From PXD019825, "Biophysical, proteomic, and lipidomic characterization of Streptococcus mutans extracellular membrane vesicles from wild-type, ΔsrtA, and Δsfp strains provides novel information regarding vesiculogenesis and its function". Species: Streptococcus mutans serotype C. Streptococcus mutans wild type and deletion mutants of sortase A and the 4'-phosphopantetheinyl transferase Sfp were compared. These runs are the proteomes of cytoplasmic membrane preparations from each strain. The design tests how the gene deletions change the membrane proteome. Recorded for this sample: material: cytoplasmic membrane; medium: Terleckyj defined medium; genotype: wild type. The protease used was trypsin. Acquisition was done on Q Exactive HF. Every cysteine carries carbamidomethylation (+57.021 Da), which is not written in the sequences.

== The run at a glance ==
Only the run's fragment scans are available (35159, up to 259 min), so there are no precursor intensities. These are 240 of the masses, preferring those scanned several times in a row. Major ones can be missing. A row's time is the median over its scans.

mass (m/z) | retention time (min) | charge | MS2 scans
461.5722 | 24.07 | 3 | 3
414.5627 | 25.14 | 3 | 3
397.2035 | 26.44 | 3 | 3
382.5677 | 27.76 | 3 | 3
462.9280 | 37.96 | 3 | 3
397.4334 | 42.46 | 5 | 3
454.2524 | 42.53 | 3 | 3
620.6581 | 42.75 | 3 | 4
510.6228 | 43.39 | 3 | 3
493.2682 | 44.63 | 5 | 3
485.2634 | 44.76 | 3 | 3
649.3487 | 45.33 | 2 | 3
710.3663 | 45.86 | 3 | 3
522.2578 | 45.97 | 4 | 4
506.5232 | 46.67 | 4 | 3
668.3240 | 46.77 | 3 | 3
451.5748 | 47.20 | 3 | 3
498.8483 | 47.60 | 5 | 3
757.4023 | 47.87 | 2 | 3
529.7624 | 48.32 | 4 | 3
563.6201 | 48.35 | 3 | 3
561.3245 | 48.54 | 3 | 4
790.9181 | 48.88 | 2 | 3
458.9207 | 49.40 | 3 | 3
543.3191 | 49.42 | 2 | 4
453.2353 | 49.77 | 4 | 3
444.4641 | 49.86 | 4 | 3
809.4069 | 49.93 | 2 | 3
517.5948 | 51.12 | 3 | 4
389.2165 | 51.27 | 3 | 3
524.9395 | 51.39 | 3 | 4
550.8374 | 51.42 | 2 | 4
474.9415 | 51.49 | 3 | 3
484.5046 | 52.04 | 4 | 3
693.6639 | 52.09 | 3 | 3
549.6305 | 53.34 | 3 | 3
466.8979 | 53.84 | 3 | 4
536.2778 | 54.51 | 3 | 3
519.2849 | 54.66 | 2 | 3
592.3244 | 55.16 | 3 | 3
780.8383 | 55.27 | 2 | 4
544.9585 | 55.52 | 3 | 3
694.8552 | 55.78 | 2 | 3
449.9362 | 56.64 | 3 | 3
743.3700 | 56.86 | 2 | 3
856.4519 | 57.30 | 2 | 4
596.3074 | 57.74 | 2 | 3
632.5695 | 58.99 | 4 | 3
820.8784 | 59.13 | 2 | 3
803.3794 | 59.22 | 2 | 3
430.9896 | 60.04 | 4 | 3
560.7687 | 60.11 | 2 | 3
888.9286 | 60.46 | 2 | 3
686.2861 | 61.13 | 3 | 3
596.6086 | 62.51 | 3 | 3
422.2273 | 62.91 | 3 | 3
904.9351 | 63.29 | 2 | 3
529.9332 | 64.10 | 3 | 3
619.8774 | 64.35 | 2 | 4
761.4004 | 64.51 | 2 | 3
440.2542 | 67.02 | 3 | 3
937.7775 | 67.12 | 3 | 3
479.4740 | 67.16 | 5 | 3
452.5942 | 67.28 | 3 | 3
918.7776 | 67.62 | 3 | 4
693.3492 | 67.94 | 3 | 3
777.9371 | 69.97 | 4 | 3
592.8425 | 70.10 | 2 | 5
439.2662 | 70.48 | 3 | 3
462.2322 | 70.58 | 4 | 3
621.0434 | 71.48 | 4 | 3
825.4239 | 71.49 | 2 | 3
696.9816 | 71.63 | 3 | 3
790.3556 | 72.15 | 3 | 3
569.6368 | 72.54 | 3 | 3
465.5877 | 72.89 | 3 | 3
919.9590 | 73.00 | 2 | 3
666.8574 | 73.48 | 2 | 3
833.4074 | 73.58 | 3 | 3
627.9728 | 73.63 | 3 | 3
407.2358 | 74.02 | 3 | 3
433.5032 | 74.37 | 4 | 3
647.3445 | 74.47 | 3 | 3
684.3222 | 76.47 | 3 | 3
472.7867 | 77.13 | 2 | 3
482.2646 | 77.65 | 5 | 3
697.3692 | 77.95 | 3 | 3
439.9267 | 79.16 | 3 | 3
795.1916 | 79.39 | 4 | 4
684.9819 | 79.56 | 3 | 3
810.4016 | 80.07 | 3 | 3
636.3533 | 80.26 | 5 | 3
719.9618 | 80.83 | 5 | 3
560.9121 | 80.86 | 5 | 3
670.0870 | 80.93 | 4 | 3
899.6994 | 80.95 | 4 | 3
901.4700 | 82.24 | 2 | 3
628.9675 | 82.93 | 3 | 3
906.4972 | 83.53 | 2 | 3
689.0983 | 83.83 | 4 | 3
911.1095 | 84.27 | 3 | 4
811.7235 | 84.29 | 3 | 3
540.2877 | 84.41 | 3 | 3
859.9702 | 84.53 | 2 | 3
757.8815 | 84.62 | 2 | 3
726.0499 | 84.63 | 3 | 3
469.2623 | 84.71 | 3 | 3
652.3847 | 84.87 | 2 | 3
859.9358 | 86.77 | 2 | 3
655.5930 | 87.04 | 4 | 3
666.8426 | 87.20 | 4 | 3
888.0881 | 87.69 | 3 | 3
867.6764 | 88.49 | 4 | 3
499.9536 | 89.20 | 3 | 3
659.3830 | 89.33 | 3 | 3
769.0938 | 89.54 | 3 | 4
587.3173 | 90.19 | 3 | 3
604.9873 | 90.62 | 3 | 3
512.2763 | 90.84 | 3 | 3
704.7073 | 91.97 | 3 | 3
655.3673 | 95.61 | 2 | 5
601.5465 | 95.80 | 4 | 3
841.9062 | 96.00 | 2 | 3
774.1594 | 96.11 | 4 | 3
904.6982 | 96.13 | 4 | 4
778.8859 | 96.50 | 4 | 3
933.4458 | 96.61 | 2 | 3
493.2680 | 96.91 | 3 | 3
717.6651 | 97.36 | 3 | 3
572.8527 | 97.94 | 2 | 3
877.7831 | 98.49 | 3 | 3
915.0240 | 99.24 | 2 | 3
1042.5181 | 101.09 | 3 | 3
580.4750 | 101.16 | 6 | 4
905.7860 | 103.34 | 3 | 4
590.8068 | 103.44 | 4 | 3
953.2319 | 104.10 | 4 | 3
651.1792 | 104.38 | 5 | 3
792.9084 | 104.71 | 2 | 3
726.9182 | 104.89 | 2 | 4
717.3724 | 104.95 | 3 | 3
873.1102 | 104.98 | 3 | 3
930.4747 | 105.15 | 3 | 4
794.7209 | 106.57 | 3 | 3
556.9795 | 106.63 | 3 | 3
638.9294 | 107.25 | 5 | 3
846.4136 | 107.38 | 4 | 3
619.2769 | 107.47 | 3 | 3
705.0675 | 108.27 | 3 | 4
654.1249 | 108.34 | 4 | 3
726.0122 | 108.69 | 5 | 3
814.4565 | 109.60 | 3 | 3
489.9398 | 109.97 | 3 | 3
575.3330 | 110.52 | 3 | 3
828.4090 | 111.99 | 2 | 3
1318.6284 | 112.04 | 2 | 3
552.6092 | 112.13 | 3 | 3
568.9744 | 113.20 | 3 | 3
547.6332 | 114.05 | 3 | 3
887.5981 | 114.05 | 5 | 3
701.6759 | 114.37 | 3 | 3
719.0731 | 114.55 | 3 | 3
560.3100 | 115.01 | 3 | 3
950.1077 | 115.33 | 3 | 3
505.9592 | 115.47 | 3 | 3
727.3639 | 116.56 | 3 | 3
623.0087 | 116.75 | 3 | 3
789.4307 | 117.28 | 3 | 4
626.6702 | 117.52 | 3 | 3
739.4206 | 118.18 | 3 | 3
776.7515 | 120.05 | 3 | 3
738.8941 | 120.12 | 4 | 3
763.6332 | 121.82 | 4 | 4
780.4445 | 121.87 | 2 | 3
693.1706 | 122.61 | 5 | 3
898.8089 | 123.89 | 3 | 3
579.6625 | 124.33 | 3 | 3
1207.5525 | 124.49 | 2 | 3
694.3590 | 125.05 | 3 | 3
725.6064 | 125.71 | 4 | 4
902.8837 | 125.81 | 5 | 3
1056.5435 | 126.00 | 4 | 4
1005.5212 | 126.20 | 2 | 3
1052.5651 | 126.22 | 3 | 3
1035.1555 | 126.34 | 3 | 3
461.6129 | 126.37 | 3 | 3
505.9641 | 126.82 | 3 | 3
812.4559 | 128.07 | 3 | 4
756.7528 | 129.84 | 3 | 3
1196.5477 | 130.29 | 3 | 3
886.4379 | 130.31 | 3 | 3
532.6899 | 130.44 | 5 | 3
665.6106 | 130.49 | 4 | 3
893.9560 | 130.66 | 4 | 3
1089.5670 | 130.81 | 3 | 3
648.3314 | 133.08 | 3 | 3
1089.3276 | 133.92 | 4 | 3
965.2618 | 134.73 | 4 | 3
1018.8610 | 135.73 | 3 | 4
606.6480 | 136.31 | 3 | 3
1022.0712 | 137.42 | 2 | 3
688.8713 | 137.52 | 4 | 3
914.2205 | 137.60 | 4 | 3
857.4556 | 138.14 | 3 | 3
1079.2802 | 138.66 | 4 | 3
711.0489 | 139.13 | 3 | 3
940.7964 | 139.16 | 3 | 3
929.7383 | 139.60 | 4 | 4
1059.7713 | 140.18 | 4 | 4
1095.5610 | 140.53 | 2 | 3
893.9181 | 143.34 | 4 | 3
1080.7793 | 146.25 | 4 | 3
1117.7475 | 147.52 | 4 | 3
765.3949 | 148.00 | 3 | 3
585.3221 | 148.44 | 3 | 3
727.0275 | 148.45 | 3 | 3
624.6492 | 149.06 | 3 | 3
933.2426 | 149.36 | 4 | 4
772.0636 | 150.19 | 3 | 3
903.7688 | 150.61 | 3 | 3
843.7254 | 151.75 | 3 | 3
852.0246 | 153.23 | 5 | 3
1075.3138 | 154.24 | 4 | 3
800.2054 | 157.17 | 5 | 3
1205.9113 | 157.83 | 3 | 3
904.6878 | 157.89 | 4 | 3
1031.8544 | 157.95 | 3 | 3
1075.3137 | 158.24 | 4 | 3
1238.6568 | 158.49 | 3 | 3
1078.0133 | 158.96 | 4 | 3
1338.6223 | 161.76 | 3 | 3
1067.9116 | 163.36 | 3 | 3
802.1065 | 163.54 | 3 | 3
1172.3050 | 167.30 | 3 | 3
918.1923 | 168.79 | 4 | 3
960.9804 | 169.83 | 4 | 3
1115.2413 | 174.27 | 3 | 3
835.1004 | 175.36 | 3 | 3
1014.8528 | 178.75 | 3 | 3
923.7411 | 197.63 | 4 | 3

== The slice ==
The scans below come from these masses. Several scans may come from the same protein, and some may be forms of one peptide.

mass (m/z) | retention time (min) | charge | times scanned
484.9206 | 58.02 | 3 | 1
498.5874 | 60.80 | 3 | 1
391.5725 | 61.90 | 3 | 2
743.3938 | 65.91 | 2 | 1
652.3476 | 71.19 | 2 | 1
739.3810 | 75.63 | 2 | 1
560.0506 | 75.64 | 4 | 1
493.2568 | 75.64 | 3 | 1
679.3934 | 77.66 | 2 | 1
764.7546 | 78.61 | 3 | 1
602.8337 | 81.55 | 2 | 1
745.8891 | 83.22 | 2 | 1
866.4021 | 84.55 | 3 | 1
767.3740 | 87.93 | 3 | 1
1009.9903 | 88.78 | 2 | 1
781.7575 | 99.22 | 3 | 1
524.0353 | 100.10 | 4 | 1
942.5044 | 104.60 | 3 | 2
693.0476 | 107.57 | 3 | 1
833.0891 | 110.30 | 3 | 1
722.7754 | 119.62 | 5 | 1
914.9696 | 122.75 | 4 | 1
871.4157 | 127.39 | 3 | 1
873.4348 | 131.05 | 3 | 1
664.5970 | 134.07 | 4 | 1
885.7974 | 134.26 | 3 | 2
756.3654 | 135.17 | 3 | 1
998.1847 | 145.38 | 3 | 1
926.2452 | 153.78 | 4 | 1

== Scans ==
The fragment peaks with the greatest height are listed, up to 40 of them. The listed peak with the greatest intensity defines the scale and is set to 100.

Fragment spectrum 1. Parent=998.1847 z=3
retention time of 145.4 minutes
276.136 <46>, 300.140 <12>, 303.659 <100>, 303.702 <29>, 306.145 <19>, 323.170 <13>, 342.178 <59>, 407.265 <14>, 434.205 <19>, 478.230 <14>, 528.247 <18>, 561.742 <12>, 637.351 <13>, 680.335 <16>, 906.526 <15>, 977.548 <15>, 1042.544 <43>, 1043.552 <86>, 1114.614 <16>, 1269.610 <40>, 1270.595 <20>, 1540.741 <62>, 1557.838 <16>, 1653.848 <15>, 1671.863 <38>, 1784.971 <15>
Fragment ions: none
Peptide: none found

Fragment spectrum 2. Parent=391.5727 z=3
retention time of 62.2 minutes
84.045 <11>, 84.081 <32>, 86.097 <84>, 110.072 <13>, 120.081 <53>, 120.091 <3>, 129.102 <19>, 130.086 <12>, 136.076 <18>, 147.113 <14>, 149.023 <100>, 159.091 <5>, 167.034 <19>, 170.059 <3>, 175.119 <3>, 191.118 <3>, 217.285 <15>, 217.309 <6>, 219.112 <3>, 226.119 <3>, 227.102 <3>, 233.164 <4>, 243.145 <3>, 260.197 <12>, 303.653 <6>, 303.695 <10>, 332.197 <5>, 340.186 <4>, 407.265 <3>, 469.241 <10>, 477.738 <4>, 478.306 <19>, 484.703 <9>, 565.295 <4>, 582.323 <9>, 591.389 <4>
Fragment ions: imm E-H2O = 84.045; imm K-NH3 = 84.081; imm L/I = 86.097; imm F = 120.081; y1-H2O = 129.102; y1-NH3 = 130.086; y1 = 147.113; internal-AF-CO = 191.118; internal-AF = 219.112; b2-NH3 = 226.119; internal-PE = 227.102; b2 = 243.145; y2 = 260.197; internal-LAF = 332.197; internal-PEL = 340.186; y3 = 407.265; b4 = 469.241; y4 = 478.306; b5-NH3 = 565.295; b5 = 582.323; y5 = 591.389
Peptide: NKPELLAFIK - 99%

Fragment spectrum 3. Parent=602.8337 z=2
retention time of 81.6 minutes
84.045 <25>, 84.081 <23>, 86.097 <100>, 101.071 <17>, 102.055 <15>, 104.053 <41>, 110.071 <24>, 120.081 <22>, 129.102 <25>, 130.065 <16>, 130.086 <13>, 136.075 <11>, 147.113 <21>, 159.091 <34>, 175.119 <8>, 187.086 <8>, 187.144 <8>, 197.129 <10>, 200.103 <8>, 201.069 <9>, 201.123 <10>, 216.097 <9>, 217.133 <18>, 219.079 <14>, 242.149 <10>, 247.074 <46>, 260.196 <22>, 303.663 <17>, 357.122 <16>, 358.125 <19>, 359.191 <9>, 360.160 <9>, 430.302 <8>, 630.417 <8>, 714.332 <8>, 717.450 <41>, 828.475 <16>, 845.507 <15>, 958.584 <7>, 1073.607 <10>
Fragment ions: imm Q-NH3 = 84.045; imm K-NH3 = 84.081; imm L/I = 86.097; imm Q = 101.071; imm M = 104.053; y1-H2O = 129.102; y1-NH3 = 130.086; y1 = 147.113; internal-SL = 201.123; internal-QS = 216.097; a2 = 219.079; internal-LQ = 242.149; b2 = 247.074; y2 = 260.196; internal-SSLA = 359.191; b3 = 360.160; y4 = 430.302; y6 = 630.417; y7 = 717.450; y8-NH3 = 828.475; y8 = 845.507; y9 = 958.584; y10 = 1073.607
Peptide: MDLQSSLAVLK - 99%

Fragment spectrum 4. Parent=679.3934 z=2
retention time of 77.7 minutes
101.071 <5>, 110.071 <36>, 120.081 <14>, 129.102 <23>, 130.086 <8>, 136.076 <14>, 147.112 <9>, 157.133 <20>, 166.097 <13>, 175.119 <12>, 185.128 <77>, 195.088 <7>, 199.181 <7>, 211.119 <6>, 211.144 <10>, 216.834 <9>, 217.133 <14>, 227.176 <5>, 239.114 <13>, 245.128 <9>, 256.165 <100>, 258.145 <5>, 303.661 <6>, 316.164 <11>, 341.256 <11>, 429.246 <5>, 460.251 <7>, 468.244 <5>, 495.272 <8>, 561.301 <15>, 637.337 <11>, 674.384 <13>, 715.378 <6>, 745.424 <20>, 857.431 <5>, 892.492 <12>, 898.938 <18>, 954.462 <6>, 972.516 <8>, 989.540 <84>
Fragment ions: imm Q = 101.071; imm F = 120.081; y1-H2O = 129.102; y1-NH3 = 130.086; y1 = 147.112; a2 = 157.133; b2 = 185.128; internal-LP = 211.144; internal-PF-CO = 217.133; internal-PF = 245.128; b3 = 256.165; y2-NH3 = 258.145; internal-PFA = 316.164; internal-ALPF = 429.246; y4 = 460.251; y9++ = 495.272; y5 = 561.301; y6 = 674.384; y7 = 745.424; y8 = 892.492; y9-NH3 = 972.516; y9 = 989.540
Peptide: IAALPFALTNAQK - 99%

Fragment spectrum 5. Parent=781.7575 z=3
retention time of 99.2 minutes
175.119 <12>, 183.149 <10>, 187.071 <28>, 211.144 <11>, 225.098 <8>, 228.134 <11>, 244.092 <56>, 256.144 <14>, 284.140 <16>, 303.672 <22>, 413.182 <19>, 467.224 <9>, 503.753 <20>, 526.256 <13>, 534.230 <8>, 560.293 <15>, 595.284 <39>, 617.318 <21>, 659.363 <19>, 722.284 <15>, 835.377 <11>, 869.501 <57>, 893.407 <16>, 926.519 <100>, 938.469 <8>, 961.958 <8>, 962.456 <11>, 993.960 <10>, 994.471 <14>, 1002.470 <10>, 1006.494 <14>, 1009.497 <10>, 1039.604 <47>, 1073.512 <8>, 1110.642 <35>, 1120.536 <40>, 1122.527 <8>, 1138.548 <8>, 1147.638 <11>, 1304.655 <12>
Fragment ions: y1 = 175.119; internal-PL-CO = 183.149; internal-PL = 211.144; b2 = 225.098; internal-NL = 228.134; b4 = 467.224; b9++ = 503.753; y4 = 560.293; b5 = 595.284; b11++ = 617.318; y5 = 659.363; y7 = 869.501; b8 = 893.407; y8 = 926.519; b9 = 1006.494; y9 = 1039.604; y10 = 1110.642; b10 = 1120.536; b12 = 1304.655
Peptide: HSLEQPSNLNIAIGPLVQAWR - 99%

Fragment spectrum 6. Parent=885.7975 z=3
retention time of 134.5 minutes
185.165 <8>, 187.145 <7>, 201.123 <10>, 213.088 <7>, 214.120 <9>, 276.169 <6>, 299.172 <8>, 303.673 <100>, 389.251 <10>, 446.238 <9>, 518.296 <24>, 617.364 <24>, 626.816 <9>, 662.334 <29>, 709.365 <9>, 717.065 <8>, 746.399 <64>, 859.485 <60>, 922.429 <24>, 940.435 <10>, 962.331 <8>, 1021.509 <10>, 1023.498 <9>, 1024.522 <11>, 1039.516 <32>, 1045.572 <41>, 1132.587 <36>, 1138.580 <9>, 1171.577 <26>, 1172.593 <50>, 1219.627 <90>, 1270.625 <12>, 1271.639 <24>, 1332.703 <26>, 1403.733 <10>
Fragment ions: internal-LS = 201.123; internal-VN = 214.120; y2 = 276.169; internal-NAL = 299.172; y3 = 389.251; y4 = 518.296; y5 = 617.364; b14++ = 626.816; b15++ = 662.334; b8 = 709.365; y6 = 746.399; y7 = 859.485; b11-H2O = 922.429; b11 = 940.435; b12-H2O = 1021.509; b12 = 1039.516; y8 = 1045.572; y9 = 1132.587; b13 = 1138.580; y10 = 1219.627; y11 = 1332.703; y12 = 1403.733
Peptide: TSGGLHGVGSSVVNALSSWLEVEITR - 99%

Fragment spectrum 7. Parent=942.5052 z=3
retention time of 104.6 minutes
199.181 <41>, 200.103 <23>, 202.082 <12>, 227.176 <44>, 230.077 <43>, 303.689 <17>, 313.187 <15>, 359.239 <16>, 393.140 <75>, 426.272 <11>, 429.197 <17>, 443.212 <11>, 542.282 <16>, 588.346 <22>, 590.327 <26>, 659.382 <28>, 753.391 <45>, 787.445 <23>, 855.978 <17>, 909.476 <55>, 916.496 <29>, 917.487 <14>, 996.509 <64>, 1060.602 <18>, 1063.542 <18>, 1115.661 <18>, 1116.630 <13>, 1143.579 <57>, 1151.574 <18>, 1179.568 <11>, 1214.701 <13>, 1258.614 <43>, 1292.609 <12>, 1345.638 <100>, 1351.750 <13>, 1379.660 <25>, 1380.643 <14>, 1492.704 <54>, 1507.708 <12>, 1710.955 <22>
Fragment ions: a2 = 199.181; b2 = 227.176; b4 = 426.272; y16++ = 855.978; y11 = 1115.661; y12 = 1214.701; y13 = 1351.750; y16 = 1710.955
Peptide: ILAQVTDDMQPVYHVAQGISQSALIK - 60%; alternatively anything else - 40%

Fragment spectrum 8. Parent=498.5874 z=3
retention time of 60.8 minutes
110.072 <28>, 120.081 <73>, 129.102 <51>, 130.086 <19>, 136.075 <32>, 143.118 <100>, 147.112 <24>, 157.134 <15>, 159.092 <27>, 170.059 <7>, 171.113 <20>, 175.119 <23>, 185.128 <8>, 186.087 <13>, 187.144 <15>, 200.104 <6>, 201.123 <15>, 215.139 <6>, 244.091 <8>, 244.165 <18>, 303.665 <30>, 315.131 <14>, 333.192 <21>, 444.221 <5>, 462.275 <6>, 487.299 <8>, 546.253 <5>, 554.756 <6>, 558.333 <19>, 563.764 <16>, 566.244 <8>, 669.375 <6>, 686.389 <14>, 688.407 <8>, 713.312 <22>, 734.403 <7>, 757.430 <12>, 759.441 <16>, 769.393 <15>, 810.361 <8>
Fragment ions: imm F = 120.081; y1 = 175.119; y4 = 487.299; y5 = 558.333; y6-NH3 = 669.375; y6 = 686.389; y7 = 757.430
Peptide: FGQGM(ox)SLAQALQAR - 90%

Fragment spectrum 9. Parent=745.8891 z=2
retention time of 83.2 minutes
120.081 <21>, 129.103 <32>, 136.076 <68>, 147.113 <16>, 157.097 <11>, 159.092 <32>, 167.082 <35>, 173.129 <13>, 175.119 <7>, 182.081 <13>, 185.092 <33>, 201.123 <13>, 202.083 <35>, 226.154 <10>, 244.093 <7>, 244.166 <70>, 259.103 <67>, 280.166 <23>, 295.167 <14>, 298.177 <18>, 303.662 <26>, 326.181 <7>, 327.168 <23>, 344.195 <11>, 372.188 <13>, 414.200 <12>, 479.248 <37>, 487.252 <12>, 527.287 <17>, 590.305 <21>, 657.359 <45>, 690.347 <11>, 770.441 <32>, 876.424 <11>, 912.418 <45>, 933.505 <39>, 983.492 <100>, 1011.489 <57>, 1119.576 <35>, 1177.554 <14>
Fragment ions: y1-H2O = 129.103; imm Y = 136.076; y1 = 147.113; imm W = 159.092; b2 = 202.083; y2-H2O = 226.154; internal-QD = 244.093; y2 = 244.166; b3 = 259.103; a4 = 344.195; b4 = 372.188; internal-GIQD = 414.200; y4 = 487.252; y6 = 657.359; y7 = 770.441; y8 = 933.505; y9 = 1119.576
Peptide: SNGLWYIGIQDPK - 99%

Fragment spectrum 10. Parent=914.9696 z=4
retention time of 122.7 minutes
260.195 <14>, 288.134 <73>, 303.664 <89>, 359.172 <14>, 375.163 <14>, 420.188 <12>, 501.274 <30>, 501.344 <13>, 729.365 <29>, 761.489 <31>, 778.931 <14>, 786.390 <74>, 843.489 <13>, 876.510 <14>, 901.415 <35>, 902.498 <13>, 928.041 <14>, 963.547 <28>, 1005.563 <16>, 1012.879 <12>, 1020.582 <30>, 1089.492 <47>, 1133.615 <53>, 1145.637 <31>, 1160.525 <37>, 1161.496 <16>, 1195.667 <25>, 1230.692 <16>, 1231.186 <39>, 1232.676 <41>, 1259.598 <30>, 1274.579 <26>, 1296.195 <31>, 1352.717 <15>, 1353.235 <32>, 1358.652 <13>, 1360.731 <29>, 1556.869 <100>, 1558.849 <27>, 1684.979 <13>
Fragment ions: y2 = 260.195; b3-H2O = 288.134; b4 = 420.188; y4 = 501.344; y6 = 761.489; y13++ = 778.931; y7 = 876.510; y16++ = 928.041; y17++ = 963.547; y8 = 1005.563; y9 = 1133.615; y20++ = 1145.637; y22++ = 1230.692; y22++ M+1 = 1231.186; y10 = 1232.676; y23++ = 1296.195; y11 = 1360.731; y13 = 1556.869; y14 = 1684.979
Peptide: FSANSDDSELMAVNHLAGIKPVQVQEDLFQLIK - 90%

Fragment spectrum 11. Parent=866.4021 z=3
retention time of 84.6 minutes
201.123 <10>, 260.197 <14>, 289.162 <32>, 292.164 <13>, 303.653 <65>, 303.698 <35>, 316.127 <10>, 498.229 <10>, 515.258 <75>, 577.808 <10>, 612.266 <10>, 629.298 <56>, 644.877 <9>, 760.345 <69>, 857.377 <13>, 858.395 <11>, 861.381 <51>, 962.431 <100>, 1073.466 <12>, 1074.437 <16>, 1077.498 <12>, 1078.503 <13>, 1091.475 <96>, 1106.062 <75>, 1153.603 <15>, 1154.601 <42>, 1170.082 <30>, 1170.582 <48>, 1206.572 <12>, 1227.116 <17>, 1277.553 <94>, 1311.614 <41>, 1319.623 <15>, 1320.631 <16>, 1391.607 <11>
Fragment ions: y2 = 289.162; b2 = 292.164; internal-WE = 316.127; y4-NH3 = 498.229; y4 = 515.258; y5-NH3 = 612.266; y5 = 629.298; y6 = 760.345; y7 = 861.381; y8 = 962.431; y9-H2O = 1073.466; y9-NH3 = 1074.437; y9 = 1091.475; y10 = 1277.553; b12 = 1320.631
Peptide: YKGLGEMNADQLWETTMNPENR - 90%

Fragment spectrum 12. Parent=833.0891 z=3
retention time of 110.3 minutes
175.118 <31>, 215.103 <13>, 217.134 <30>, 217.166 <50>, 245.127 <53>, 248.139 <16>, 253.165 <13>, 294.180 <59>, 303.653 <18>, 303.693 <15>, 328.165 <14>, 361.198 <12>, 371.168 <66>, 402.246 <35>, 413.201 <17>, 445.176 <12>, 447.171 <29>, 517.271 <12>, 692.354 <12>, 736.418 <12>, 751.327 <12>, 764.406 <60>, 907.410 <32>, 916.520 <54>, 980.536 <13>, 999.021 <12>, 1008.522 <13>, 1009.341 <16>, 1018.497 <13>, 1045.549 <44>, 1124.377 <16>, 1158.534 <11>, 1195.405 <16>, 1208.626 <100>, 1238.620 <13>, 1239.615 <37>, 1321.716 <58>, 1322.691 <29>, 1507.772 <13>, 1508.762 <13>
Fragment ions: y1 = 175.118; a2 = 248.139; y3 = 402.246; b4-NH3 = 447.171; y4 = 517.271; y8 = 916.520; y17-H2O++ = 1008.522; b10-H2O = 1158.534; y10 = 1208.626; y11 = 1321.716
Peptide: QFGMVLQDAWLYEGTIKDNLR - 90%

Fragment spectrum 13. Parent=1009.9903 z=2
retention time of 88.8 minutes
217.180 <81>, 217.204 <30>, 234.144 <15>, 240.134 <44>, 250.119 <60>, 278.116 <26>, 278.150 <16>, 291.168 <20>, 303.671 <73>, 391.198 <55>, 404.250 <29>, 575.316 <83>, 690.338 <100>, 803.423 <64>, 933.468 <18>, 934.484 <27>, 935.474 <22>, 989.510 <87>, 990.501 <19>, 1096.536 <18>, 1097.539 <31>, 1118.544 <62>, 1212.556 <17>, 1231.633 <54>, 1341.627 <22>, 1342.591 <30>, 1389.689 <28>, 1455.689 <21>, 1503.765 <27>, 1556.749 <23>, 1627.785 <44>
Fragment ions: y2 = 234.144; b3-H2O = 240.134; y3 = 291.168; y4 = 404.250; y6 = 575.316; y7 = 690.338; y8 = 803.423; y9 = 989.510; y10 = 1118.544; y11 = 1231.633; y13 = 1389.689; y14 = 1503.765
Peptide: GTVEENGTLEWIDGNLGSK - 99%

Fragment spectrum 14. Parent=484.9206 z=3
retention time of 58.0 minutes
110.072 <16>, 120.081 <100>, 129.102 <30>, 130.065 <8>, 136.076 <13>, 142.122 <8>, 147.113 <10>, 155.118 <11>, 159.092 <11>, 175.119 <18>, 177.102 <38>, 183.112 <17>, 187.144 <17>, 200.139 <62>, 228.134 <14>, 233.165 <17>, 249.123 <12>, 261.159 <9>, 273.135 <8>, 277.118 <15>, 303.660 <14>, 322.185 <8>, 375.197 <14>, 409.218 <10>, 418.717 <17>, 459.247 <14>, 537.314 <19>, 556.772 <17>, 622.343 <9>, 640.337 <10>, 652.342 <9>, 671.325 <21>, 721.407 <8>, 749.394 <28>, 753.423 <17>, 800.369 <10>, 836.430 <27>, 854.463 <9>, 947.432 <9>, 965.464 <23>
Fragment ions: imm F = 120.081; y1 = 175.119; a2 = 200.139; b2 = 228.134; internal-IF-CO = 233.165; internal-FE-CO = 249.123; internal-IF = 261.159; internal-FE = 277.118; y2 = 322.185; y6++ = 375.197; y3 = 409.218; y7++ = 418.717; y4 = 537.314; y9++ = 556.772; y5 = 652.342; y6 = 749.394; y7 = 836.430; y8 = 965.464
Peptide: NLIFESPDKSFR - 99%

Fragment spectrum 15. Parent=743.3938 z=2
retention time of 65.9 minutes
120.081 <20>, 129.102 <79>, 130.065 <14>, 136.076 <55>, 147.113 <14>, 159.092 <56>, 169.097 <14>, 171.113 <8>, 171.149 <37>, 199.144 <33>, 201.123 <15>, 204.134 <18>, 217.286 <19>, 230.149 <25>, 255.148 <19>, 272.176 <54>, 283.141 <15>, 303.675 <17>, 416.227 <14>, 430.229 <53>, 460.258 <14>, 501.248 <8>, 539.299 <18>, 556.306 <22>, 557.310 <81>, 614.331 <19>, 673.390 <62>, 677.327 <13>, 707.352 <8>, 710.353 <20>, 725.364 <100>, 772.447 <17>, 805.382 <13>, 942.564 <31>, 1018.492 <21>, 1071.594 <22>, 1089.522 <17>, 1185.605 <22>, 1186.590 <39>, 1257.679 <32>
Fragment ions: imm F = 120.081; y1-H2O = 129.102; imm Y = 136.076; y1 = 147.113; a2 = 171.149; b2 = 199.144; internal-PAN = 283.141; y8-NH3++ = 501.248; y5 = 677.327; y6 = 805.382; y8 = 1018.492; y9 = 1089.522; y10 = 1186.590
Peptide: VVTPANVQYYGFK - 99%

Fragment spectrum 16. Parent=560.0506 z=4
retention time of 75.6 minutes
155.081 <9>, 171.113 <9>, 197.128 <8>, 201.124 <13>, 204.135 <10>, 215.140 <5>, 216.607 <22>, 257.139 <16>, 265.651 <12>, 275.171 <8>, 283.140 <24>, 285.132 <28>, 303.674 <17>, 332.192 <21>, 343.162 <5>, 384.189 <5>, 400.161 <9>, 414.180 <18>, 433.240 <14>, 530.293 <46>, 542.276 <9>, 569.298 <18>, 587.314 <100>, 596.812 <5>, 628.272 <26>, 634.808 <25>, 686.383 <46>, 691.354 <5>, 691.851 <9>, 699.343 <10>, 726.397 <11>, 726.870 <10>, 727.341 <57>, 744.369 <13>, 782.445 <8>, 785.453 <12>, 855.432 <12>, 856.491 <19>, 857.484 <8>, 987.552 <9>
Fragment ions: internal-PG = 155.081; internal-AV = 171.113; y2 = 204.135; a2 = 257.139; y6++ = 265.651; y3 = 275.171; internal-PGQ = 283.140; b2 = 285.132; y4 = 332.192; internal-PTGAG = 384.189; b3 = 400.161; internal-PGQM = 414.180; y5 = 433.240; y6 = 530.293; y7 = 587.314; b5 = 628.272; b11++ = 634.808; y8 = 686.383; b12++ = 691.354; b12++ M+1 = 691.851; a6 = 699.343; b13++ = 726.870; b6 = 727.341; y9 = 785.453; b7 = 855.432; y10 = 856.491
Peptide: HFDLDVKPGQMIAVVGPTGAGK - 99%

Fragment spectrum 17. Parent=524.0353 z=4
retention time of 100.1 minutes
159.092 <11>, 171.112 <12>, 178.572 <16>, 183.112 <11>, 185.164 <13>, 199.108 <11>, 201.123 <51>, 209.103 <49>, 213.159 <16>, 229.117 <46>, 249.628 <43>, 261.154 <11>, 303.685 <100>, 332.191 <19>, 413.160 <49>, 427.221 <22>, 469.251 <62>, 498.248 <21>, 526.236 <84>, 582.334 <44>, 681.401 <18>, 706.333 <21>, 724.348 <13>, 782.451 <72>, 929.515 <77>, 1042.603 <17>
Fragment ions: internal-GI = 171.112; b3++ = 178.572; internal-TV-H2O = 183.112; internal-VI-CO = 185.164; internal-PT = 199.108; internal-TV = 201.123; b2 = 209.103; internal-VI = 213.159; internal-VE = 229.117; y3 = 261.154; y4 = 332.191; b4 = 413.160; internal-PTVE = 427.221; y5 = 469.251; a5 = 498.248; b5 = 526.236; y6 = 582.334; y7 = 681.401; b7-H2O = 706.333; b7 = 724.348; y8 = 782.451; y9 = 929.515; y10 = 1042.603
Peptide: HAM(ox)GIPTVEVIFTVLHAGGK - 99%

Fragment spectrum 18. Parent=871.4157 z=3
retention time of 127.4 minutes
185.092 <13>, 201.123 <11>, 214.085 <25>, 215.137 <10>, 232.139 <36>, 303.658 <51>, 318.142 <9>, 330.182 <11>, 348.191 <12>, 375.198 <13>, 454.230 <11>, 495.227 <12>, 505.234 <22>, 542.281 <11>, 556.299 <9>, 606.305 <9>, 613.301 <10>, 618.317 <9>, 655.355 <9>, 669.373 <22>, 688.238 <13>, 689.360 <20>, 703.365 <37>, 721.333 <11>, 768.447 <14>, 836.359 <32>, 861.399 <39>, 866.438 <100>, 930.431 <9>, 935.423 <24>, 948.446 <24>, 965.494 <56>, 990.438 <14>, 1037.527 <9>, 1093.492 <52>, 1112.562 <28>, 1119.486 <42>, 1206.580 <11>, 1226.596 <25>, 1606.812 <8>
Fragment ions: b2 = 201.123; b3-H2O = 330.182; b3 = 348.191; y3 = 375.198; internal-PDAGI = 454.230; b4 = 495.227; y6 = 703.365; y7 = 866.438; b9-H2O = 930.431; b9 = 948.446; y8 = 965.494; y9 = 1112.562; y10 = 1226.596
Peptide: VTFM(ox)PDAGIFSTTNFVYNTIAER as its M+2 isotope - 60%; alternatively VTFM(ox)PDAGIFSTTN(deam)FVYNTIAER as its M+1 isotope - 30%

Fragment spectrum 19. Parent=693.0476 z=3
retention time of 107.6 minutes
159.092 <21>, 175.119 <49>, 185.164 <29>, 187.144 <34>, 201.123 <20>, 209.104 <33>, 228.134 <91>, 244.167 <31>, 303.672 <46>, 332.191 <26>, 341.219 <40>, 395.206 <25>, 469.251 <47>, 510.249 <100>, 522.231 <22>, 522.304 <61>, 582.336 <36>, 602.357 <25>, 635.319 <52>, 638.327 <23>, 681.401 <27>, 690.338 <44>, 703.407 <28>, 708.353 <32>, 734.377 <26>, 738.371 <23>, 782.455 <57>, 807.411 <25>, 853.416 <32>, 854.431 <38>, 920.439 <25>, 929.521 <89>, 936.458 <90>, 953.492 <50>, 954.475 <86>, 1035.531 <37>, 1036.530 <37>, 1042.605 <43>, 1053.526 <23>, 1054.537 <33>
Compared with scan 17, the neutral mass is about 15.99 Da lighter. The peaks in common include scan 17's b2, y4, y5, y6, y7, y8, y9 and y10. Moved by the same mass: scan 17's b5 to 510.249, b7 to 708.353.
Fragment ions: internal-TV = 201.123; b2 = 209.104; y4 = 332.191; b8-H2O++ = 395.206; y5 = 469.251; b5 = 510.249; y6 = 582.336; y7 = 681.401; b7-H2O = 690.338; b7 = 708.353; y8 = 782.455; b8 = 807.411; y9 = 929.521; b9 = 936.458; b10 = 1035.531; b10 M+1 = 1036.530; y10 = 1042.605
Peptide: HAMGIPTVEVIFTVLHAGGK - 99%

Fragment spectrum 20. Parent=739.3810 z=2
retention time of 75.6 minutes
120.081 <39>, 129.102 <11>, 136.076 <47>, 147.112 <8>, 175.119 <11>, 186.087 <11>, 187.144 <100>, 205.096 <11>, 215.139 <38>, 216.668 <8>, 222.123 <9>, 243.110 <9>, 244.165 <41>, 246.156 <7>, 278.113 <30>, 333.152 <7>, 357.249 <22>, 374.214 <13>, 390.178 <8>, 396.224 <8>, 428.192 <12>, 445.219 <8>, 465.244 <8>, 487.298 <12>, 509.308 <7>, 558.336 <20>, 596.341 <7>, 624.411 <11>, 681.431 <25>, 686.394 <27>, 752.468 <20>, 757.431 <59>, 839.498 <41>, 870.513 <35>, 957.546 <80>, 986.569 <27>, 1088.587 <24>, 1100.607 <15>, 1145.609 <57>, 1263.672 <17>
Relative to scan 8, the neutral mass is about 15.99 Da lighter. Recurring here: that scan's y1, y4, y5, y6 and y7.
Fragment ions: imm F = 120.081; y1 = 175.119; internal-GQ = 186.087; b2 = 205.096; internal-GQG = 243.110; y2 = 246.156; b3 = 333.152; y3 = 374.214; b4 = 390.178; y4 = 487.298; y5 = 558.336; y6 = 686.394; y7 = 757.431; y8 = 870.513; y9 = 957.546; y10 = 1088.587; y11 = 1145.609
Peptide: FGQGMSLAQALQAR - 99%

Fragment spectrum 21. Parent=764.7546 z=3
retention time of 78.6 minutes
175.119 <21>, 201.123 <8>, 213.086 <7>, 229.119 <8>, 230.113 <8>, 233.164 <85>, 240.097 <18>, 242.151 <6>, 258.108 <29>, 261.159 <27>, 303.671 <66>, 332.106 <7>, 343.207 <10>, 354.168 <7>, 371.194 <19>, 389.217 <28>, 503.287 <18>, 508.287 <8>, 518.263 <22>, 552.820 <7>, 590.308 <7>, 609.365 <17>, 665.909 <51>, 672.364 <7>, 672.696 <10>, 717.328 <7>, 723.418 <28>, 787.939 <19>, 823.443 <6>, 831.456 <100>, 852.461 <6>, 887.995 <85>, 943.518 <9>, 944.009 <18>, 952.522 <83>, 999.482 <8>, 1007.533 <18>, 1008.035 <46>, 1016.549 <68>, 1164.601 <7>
Fragment ions: y1 = 175.119; internal-IS = 201.123; internal-DL = 229.119; internal-QE-CO = 230.113; a2 = 233.164; internal-QE-H2O = 240.097; internal-IQ = 242.151; internal-QE = 258.108; b2 = 261.159; internal-SED = 332.106; y3 = 343.207; internal-IQE = 371.194; b3 = 389.217; y9++ = 503.287; b4 = 518.263; y10++ = 552.820; y11++ = 609.365; y12++ = 665.909; y13++ = 723.418; y14++ = 787.939; y15++ = 831.456; y16++ = 887.995; y17-H2O++ = 943.518; y17-NH3++ = 944.009; y17++ = 952.522; y18-H2O++ = 1007.533; y18-NH3++ = 1008.035; y18++ = 1016.549
Peptide: FIQEISEDLLVHQGLARPAR - 99%

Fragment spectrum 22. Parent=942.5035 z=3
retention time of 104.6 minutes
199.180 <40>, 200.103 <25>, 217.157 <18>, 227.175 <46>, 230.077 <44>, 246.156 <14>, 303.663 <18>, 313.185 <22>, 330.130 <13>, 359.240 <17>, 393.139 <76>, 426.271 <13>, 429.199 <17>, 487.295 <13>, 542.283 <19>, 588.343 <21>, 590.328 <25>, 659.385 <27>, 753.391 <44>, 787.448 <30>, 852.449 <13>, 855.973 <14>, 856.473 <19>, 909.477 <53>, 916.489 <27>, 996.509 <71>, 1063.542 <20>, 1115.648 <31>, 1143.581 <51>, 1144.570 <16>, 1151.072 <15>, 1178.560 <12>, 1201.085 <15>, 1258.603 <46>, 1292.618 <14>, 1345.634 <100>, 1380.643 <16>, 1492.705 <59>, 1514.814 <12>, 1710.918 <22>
Fragment ions: a2 = 199.180; b2 = 227.175; b4 = 426.271; y16++ = 855.973; y16++ M+1 = 856.473; y11 = 1115.648; y21++ = 1151.072; y14 = 1514.814
Peptide: ILAQVTDDMQPVYHVAQGISQSALIK - 60%; alternatively anything else - 40%

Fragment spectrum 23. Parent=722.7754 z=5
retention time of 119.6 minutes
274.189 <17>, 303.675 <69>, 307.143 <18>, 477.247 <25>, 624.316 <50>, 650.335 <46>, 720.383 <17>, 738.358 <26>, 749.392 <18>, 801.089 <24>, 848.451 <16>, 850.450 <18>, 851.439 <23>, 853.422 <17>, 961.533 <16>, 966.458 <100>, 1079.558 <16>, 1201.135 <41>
Fragment ions: y2 = 307.143; y4 = 477.247; y5 = 624.316; y6 = 738.358; b8 = 749.392; b9 = 848.451; y7 = 851.439; y8 = 966.458; y9 = 1079.558
Peptide: HGVADIGVVGKDVLIEHPTGYLEMLDLNFGLCK - 90%

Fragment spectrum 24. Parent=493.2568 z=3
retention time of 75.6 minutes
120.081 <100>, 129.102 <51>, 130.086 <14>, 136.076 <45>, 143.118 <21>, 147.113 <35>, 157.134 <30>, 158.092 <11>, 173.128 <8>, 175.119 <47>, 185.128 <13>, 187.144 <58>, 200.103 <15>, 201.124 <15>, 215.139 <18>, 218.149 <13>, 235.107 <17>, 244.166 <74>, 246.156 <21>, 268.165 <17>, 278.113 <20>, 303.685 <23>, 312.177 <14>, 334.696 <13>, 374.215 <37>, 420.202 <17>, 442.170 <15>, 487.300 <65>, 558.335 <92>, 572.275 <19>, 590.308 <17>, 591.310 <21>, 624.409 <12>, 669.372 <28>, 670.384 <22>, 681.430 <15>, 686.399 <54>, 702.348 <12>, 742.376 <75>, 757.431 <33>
The same neutral mass as scan 20, in a different charge state and at about the same time. Recurring here: scan 20's y1, y2, y3, y4, y5, y6 and y7.
Fragment ions: imm F = 120.081; y1-NH3 = 158.092; y1 = 175.119; y2 = 246.156; y3 = 374.215; y4 = 487.300; y5 = 558.335; y6-NH3 = 669.372; y6 = 686.399; y7 = 757.431
Peptide: FGQGMSLAQALQAR - 99%

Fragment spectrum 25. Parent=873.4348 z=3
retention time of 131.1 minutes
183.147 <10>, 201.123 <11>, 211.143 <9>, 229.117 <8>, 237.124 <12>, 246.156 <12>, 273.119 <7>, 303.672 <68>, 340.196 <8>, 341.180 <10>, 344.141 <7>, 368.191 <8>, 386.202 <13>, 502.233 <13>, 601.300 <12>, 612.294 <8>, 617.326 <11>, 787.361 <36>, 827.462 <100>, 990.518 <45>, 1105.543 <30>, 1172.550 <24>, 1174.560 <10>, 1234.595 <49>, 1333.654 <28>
Fragment ions: internal-IP-CO = 183.147; internal-DI-CO = 201.123; internal-IP = 211.143; internal-DI = 229.117; y2 = 246.156; b3 = 273.119; b4-H2O = 368.191; b4 = 386.202; internal-PEFQV = 601.300; b6 = 612.294; y5 = 617.326; y7 = 827.462; y8 = 990.518; y9 = 1105.543; b11 = 1172.550; y10 = 1234.595; y11 = 1333.654
Peptide: QSGIPEFQVADIVEDYPILEEAR - 99%

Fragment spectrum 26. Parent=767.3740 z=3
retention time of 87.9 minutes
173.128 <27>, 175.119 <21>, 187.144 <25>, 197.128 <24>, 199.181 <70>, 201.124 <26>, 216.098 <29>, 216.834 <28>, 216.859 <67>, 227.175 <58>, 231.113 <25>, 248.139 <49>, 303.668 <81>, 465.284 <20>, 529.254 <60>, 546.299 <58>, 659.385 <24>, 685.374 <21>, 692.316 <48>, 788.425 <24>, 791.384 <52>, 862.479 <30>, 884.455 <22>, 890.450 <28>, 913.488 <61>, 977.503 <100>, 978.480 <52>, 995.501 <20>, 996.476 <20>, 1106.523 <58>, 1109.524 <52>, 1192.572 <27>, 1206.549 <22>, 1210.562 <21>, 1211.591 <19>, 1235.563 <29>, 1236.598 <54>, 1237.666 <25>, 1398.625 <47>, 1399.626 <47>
Fragment ions: internal-SGA = 216.098; a2 = 248.139; y4 = 529.254; y5 = 692.316; y6 = 791.384; b9-H2O = 884.455; y7 = 890.450; y9 = 1106.523; y10 = 1235.563; y11 = 1398.625; y11 M+1 = 1399.626
Peptide: QFLSGAVAQYESEVVYHNMK - 90%

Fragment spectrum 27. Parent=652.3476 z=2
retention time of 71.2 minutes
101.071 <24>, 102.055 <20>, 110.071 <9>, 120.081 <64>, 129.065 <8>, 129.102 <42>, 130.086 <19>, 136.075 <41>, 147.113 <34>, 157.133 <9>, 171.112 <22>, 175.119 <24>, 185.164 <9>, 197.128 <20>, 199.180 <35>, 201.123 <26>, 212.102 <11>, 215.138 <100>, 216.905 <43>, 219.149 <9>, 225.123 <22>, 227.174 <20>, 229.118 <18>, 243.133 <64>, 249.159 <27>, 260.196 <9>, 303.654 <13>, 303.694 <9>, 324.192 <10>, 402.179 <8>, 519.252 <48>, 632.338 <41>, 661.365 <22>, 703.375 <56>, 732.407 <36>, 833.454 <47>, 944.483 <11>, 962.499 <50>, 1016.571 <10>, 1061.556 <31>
Fragment ions: imm Q = 101.071; a1 = 102.055; y1-H2O = 129.102; y1-NH3 = 130.086; y1 = 147.113; internal-LL-CO = 199.180; internal-VE-CO = 201.123; a2 = 215.138; b2-H2O = 225.123; internal-LL = 227.174; internal-VE = 229.118; b2 = 243.133; y2 = 260.196; b3-H2O = 324.192; internal-CQL = 402.179; y5 = 661.365; y6 = 732.407; y7 = 833.454; y8-H2O = 944.483; y8 = 962.499; y9 = 1061.556
Peptide: ELVETACQLLK - 99%

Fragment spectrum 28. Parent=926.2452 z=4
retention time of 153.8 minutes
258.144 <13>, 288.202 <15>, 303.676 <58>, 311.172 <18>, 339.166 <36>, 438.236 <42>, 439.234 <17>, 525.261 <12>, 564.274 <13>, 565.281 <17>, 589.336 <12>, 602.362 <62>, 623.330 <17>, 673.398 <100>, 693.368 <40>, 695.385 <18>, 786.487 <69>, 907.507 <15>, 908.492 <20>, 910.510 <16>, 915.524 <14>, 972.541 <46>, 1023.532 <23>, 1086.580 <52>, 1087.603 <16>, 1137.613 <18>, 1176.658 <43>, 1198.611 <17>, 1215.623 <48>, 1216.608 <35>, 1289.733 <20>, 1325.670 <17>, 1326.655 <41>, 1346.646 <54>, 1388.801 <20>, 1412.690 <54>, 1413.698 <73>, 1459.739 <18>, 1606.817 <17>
Fragment ions: b3 = 258.144; y2 = 288.202; y5 = 602.362; y6 = 673.398; y7 = 786.487; b18-H2O++ = 907.507; y8 = 915.524; y9 = 972.541; y10 = 1086.580; b12 = 1176.658; y11-NH3 = 1198.611; y11 = 1215.623; b13 = 1289.733; y12 = 1346.646; b14 = 1388.801; y13 = 1459.739; y14 = 1606.817
Peptide: LGSPLARPIVDGLVSDQLTYFLMENGELASNLIR - 90%

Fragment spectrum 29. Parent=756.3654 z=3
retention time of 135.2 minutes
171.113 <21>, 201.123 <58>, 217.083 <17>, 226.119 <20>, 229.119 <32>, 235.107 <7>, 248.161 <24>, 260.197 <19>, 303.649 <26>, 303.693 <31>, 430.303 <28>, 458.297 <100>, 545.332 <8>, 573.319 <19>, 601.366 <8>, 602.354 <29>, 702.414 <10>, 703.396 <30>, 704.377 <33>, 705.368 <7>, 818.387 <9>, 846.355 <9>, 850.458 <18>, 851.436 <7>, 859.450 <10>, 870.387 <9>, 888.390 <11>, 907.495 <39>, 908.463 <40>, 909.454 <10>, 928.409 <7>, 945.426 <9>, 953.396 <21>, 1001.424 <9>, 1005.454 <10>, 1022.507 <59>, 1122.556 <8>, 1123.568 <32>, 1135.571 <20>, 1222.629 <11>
Fragment ions: b2 = 171.113; internal-IS = 201.123; internal-SE = 217.083; y2 = 248.161; y4 = 458.297; y5 = 573.319; y6 = 704.377; y7 = 851.436; b9-H2O = 870.387; b9 = 888.390; y8 = 908.463; b10-H2O = 1001.424; y9-NH3 = 1005.454; y9 = 1022.507; y10 = 1135.571
Peptide: GISEEEATAMIINGFMDPITK - 90%

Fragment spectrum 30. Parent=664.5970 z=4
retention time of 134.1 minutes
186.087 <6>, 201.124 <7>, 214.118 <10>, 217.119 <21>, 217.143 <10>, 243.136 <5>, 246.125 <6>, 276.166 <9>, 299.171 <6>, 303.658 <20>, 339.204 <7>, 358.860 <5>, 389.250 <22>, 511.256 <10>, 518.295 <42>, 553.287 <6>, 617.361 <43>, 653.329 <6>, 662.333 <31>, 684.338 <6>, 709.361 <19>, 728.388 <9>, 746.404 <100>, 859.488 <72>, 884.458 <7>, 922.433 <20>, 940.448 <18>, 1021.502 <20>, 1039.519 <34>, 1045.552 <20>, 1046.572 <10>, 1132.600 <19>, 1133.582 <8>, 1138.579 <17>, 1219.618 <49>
The same neutral mass as scan 6, at another charge and at about the same time. The peaks in common include that scan's b15++, y2, y3, y4, y5, y6, y7 and y9.
Fragment ions: internal-NA = 186.087; internal-LS = 201.124; internal-VN = 214.118; internal-LE = 243.136; y2 = 276.166; internal-NAL = 299.171; y3 = 389.250; b12-H2O++ = 511.256; y4 = 518.295; y5 = 617.361; b15-H2O++ = 653.329; b15++ = 662.333; b8 = 709.361; y6-H2O = 728.388; y6 = 746.404; y7 = 859.488; b11-H2O = 922.433; b11 = 940.448; b12-H2O = 1021.502; b12 = 1039.519; y9 = 1132.600; b13 = 1138.579
Peptide: TSGGLHGVGSSVVNALSSWLEVEITR - 99%

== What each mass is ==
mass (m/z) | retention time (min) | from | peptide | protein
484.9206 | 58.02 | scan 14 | NLIFESPDKSFR | hisG
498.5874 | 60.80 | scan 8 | FGQGM(ox)SLAQALQAR | pcrA
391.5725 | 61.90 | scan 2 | NKPELLAFIK | hisG
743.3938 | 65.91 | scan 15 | VVTPANVQYYGFK | recG
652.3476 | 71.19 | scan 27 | ELVETACQLLK | FAD:protein FMN transferase (A0AAX1K3V2)
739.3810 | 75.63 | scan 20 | FGQGMSLAQALQAR | pcrA
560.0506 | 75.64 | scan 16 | HFDLDVKPGQMIAVVGPTGAGK | ABC transporter ATP-binding protein (A0AAX1K461)
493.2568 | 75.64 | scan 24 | FGQGMSLAQALQAR | pcrA
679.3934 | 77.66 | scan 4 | IAALPFALTNAQK | recG
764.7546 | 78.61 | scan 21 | FIQEISEDLLVHQGLARPAR | pcrA
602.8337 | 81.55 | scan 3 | MDLQSSLAVLK | recG
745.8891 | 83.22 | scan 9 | SNGLWYIGIQDPK | FAD:protein FMN transferase (A0AAX1K3V2)
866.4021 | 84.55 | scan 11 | YKGLGEMNADQLWETTMNPENR | parE
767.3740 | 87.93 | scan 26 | QFLSGAVAQYESEVVYHNMK | FeS assembly protein SufB (Q8DTP0)
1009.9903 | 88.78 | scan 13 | GTVEENGTLEWIDGNLGSK | FeS assembly protein SufB (Q8DTP0)
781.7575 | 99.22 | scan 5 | HSLEQPSNLNIAIGPLVQAWR | FAD:protein FMN transferase (A0AAX1K3V2)
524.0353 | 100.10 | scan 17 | HAM(ox)GIPTVEVIFTVLHAGGK | parE
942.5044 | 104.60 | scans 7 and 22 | ILAQVTDDMQPVYHVAQGISQSALIK (uncertain) | recG, if the peptide is right
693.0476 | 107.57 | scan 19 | HAMGIPTVEVIFTVLHAGGK | parE
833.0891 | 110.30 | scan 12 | QFGMVLQDAWLYEGTIKDNLR | ABC transporter ATP-binding protein (A0AAX1K461)
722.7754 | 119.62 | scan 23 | HGVADIGVVGKDVLIEHPTGYLEMLDLNFGLCK | hisG
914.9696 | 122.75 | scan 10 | FSANSDDSELMAVNHLAGIKPVQVQEDLFQLIK | FAD:protein FMN transferase (A0AAX1K3V2)
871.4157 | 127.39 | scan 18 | VTFM(ox)PDAGIFSTTNFVYNTIAER as its M+2 isotope (uncertain) | parE
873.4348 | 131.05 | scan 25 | QSGIPEFQVADIVEDYPILEEAR | recG
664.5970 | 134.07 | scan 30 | TSGGLHGVGSSVVNALSSWLEVEITR | parE
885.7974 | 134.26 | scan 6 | TSGGLHGVGSSVVNALSSWLEVEITR | parE
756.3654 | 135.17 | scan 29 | GISEEEATAMIINGFMDPITK | FeS assembly protein SufB (Q8DTP0)
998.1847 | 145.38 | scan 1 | no label | -
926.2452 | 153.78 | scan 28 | LGSPLARPIVDGLVSDQLTYFLMENGELASNLIR | parE

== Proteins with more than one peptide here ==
- Scans 2, 14 and 23: 3 peptides of ATP phosphoribosyltransferase (hisG, Q8DTQ6). These scans cover residues 38-49, 64-96 and 192-201 of its 215 residues.
- Scans 3, 4, 15 and 25: 4 peptides of ATP-dependent DNA helicase RecG (recG, Q8DSF5). These scans cover residues 1-11, 63-75, 246-258 and 617-639 of its 671 residues. Scans 7 and 22 may belong here too.
- Scans 5, 9, 10 and 27: 4 peptides of FAD:protein FMN transferase (IGS65_002805, A0AAX1K3V2). These scans cover residues 25-35, 41-73, 78-98 and 186-198 of its 311 residues.
- Scans 6, 11, 17, 18, 19, 28 and 30: 5 peptides of DNA topoisomerase 4 subunit B (parE, A0AAX1K4A9). These scans cover residues 88-107, 115-140, 174-196, 349-382 and 582-603 of its 649 residues.
- Scans 8, 20, 21 and 24: 2 peptides of ATP-dependent DNA helicase (pcrA, A0AAX1K3J8). These scans cover residues 635-654 and 669-682 of its 758 residues.
- Scans 12 and 16: 2 peptides of ABC transporter ATP-binding protein (IGS65_003640, A0AAX1K461). These scans cover residues 367-388 and 424-444 of its 590 residues.
- Scans 13, 26 and 29: 3 peptides of FeS assembly protein SufB (SMU_1293c, Q8DTP0). These scans cover residues 109-128, 271-289 and 417-437 of its 460 residues.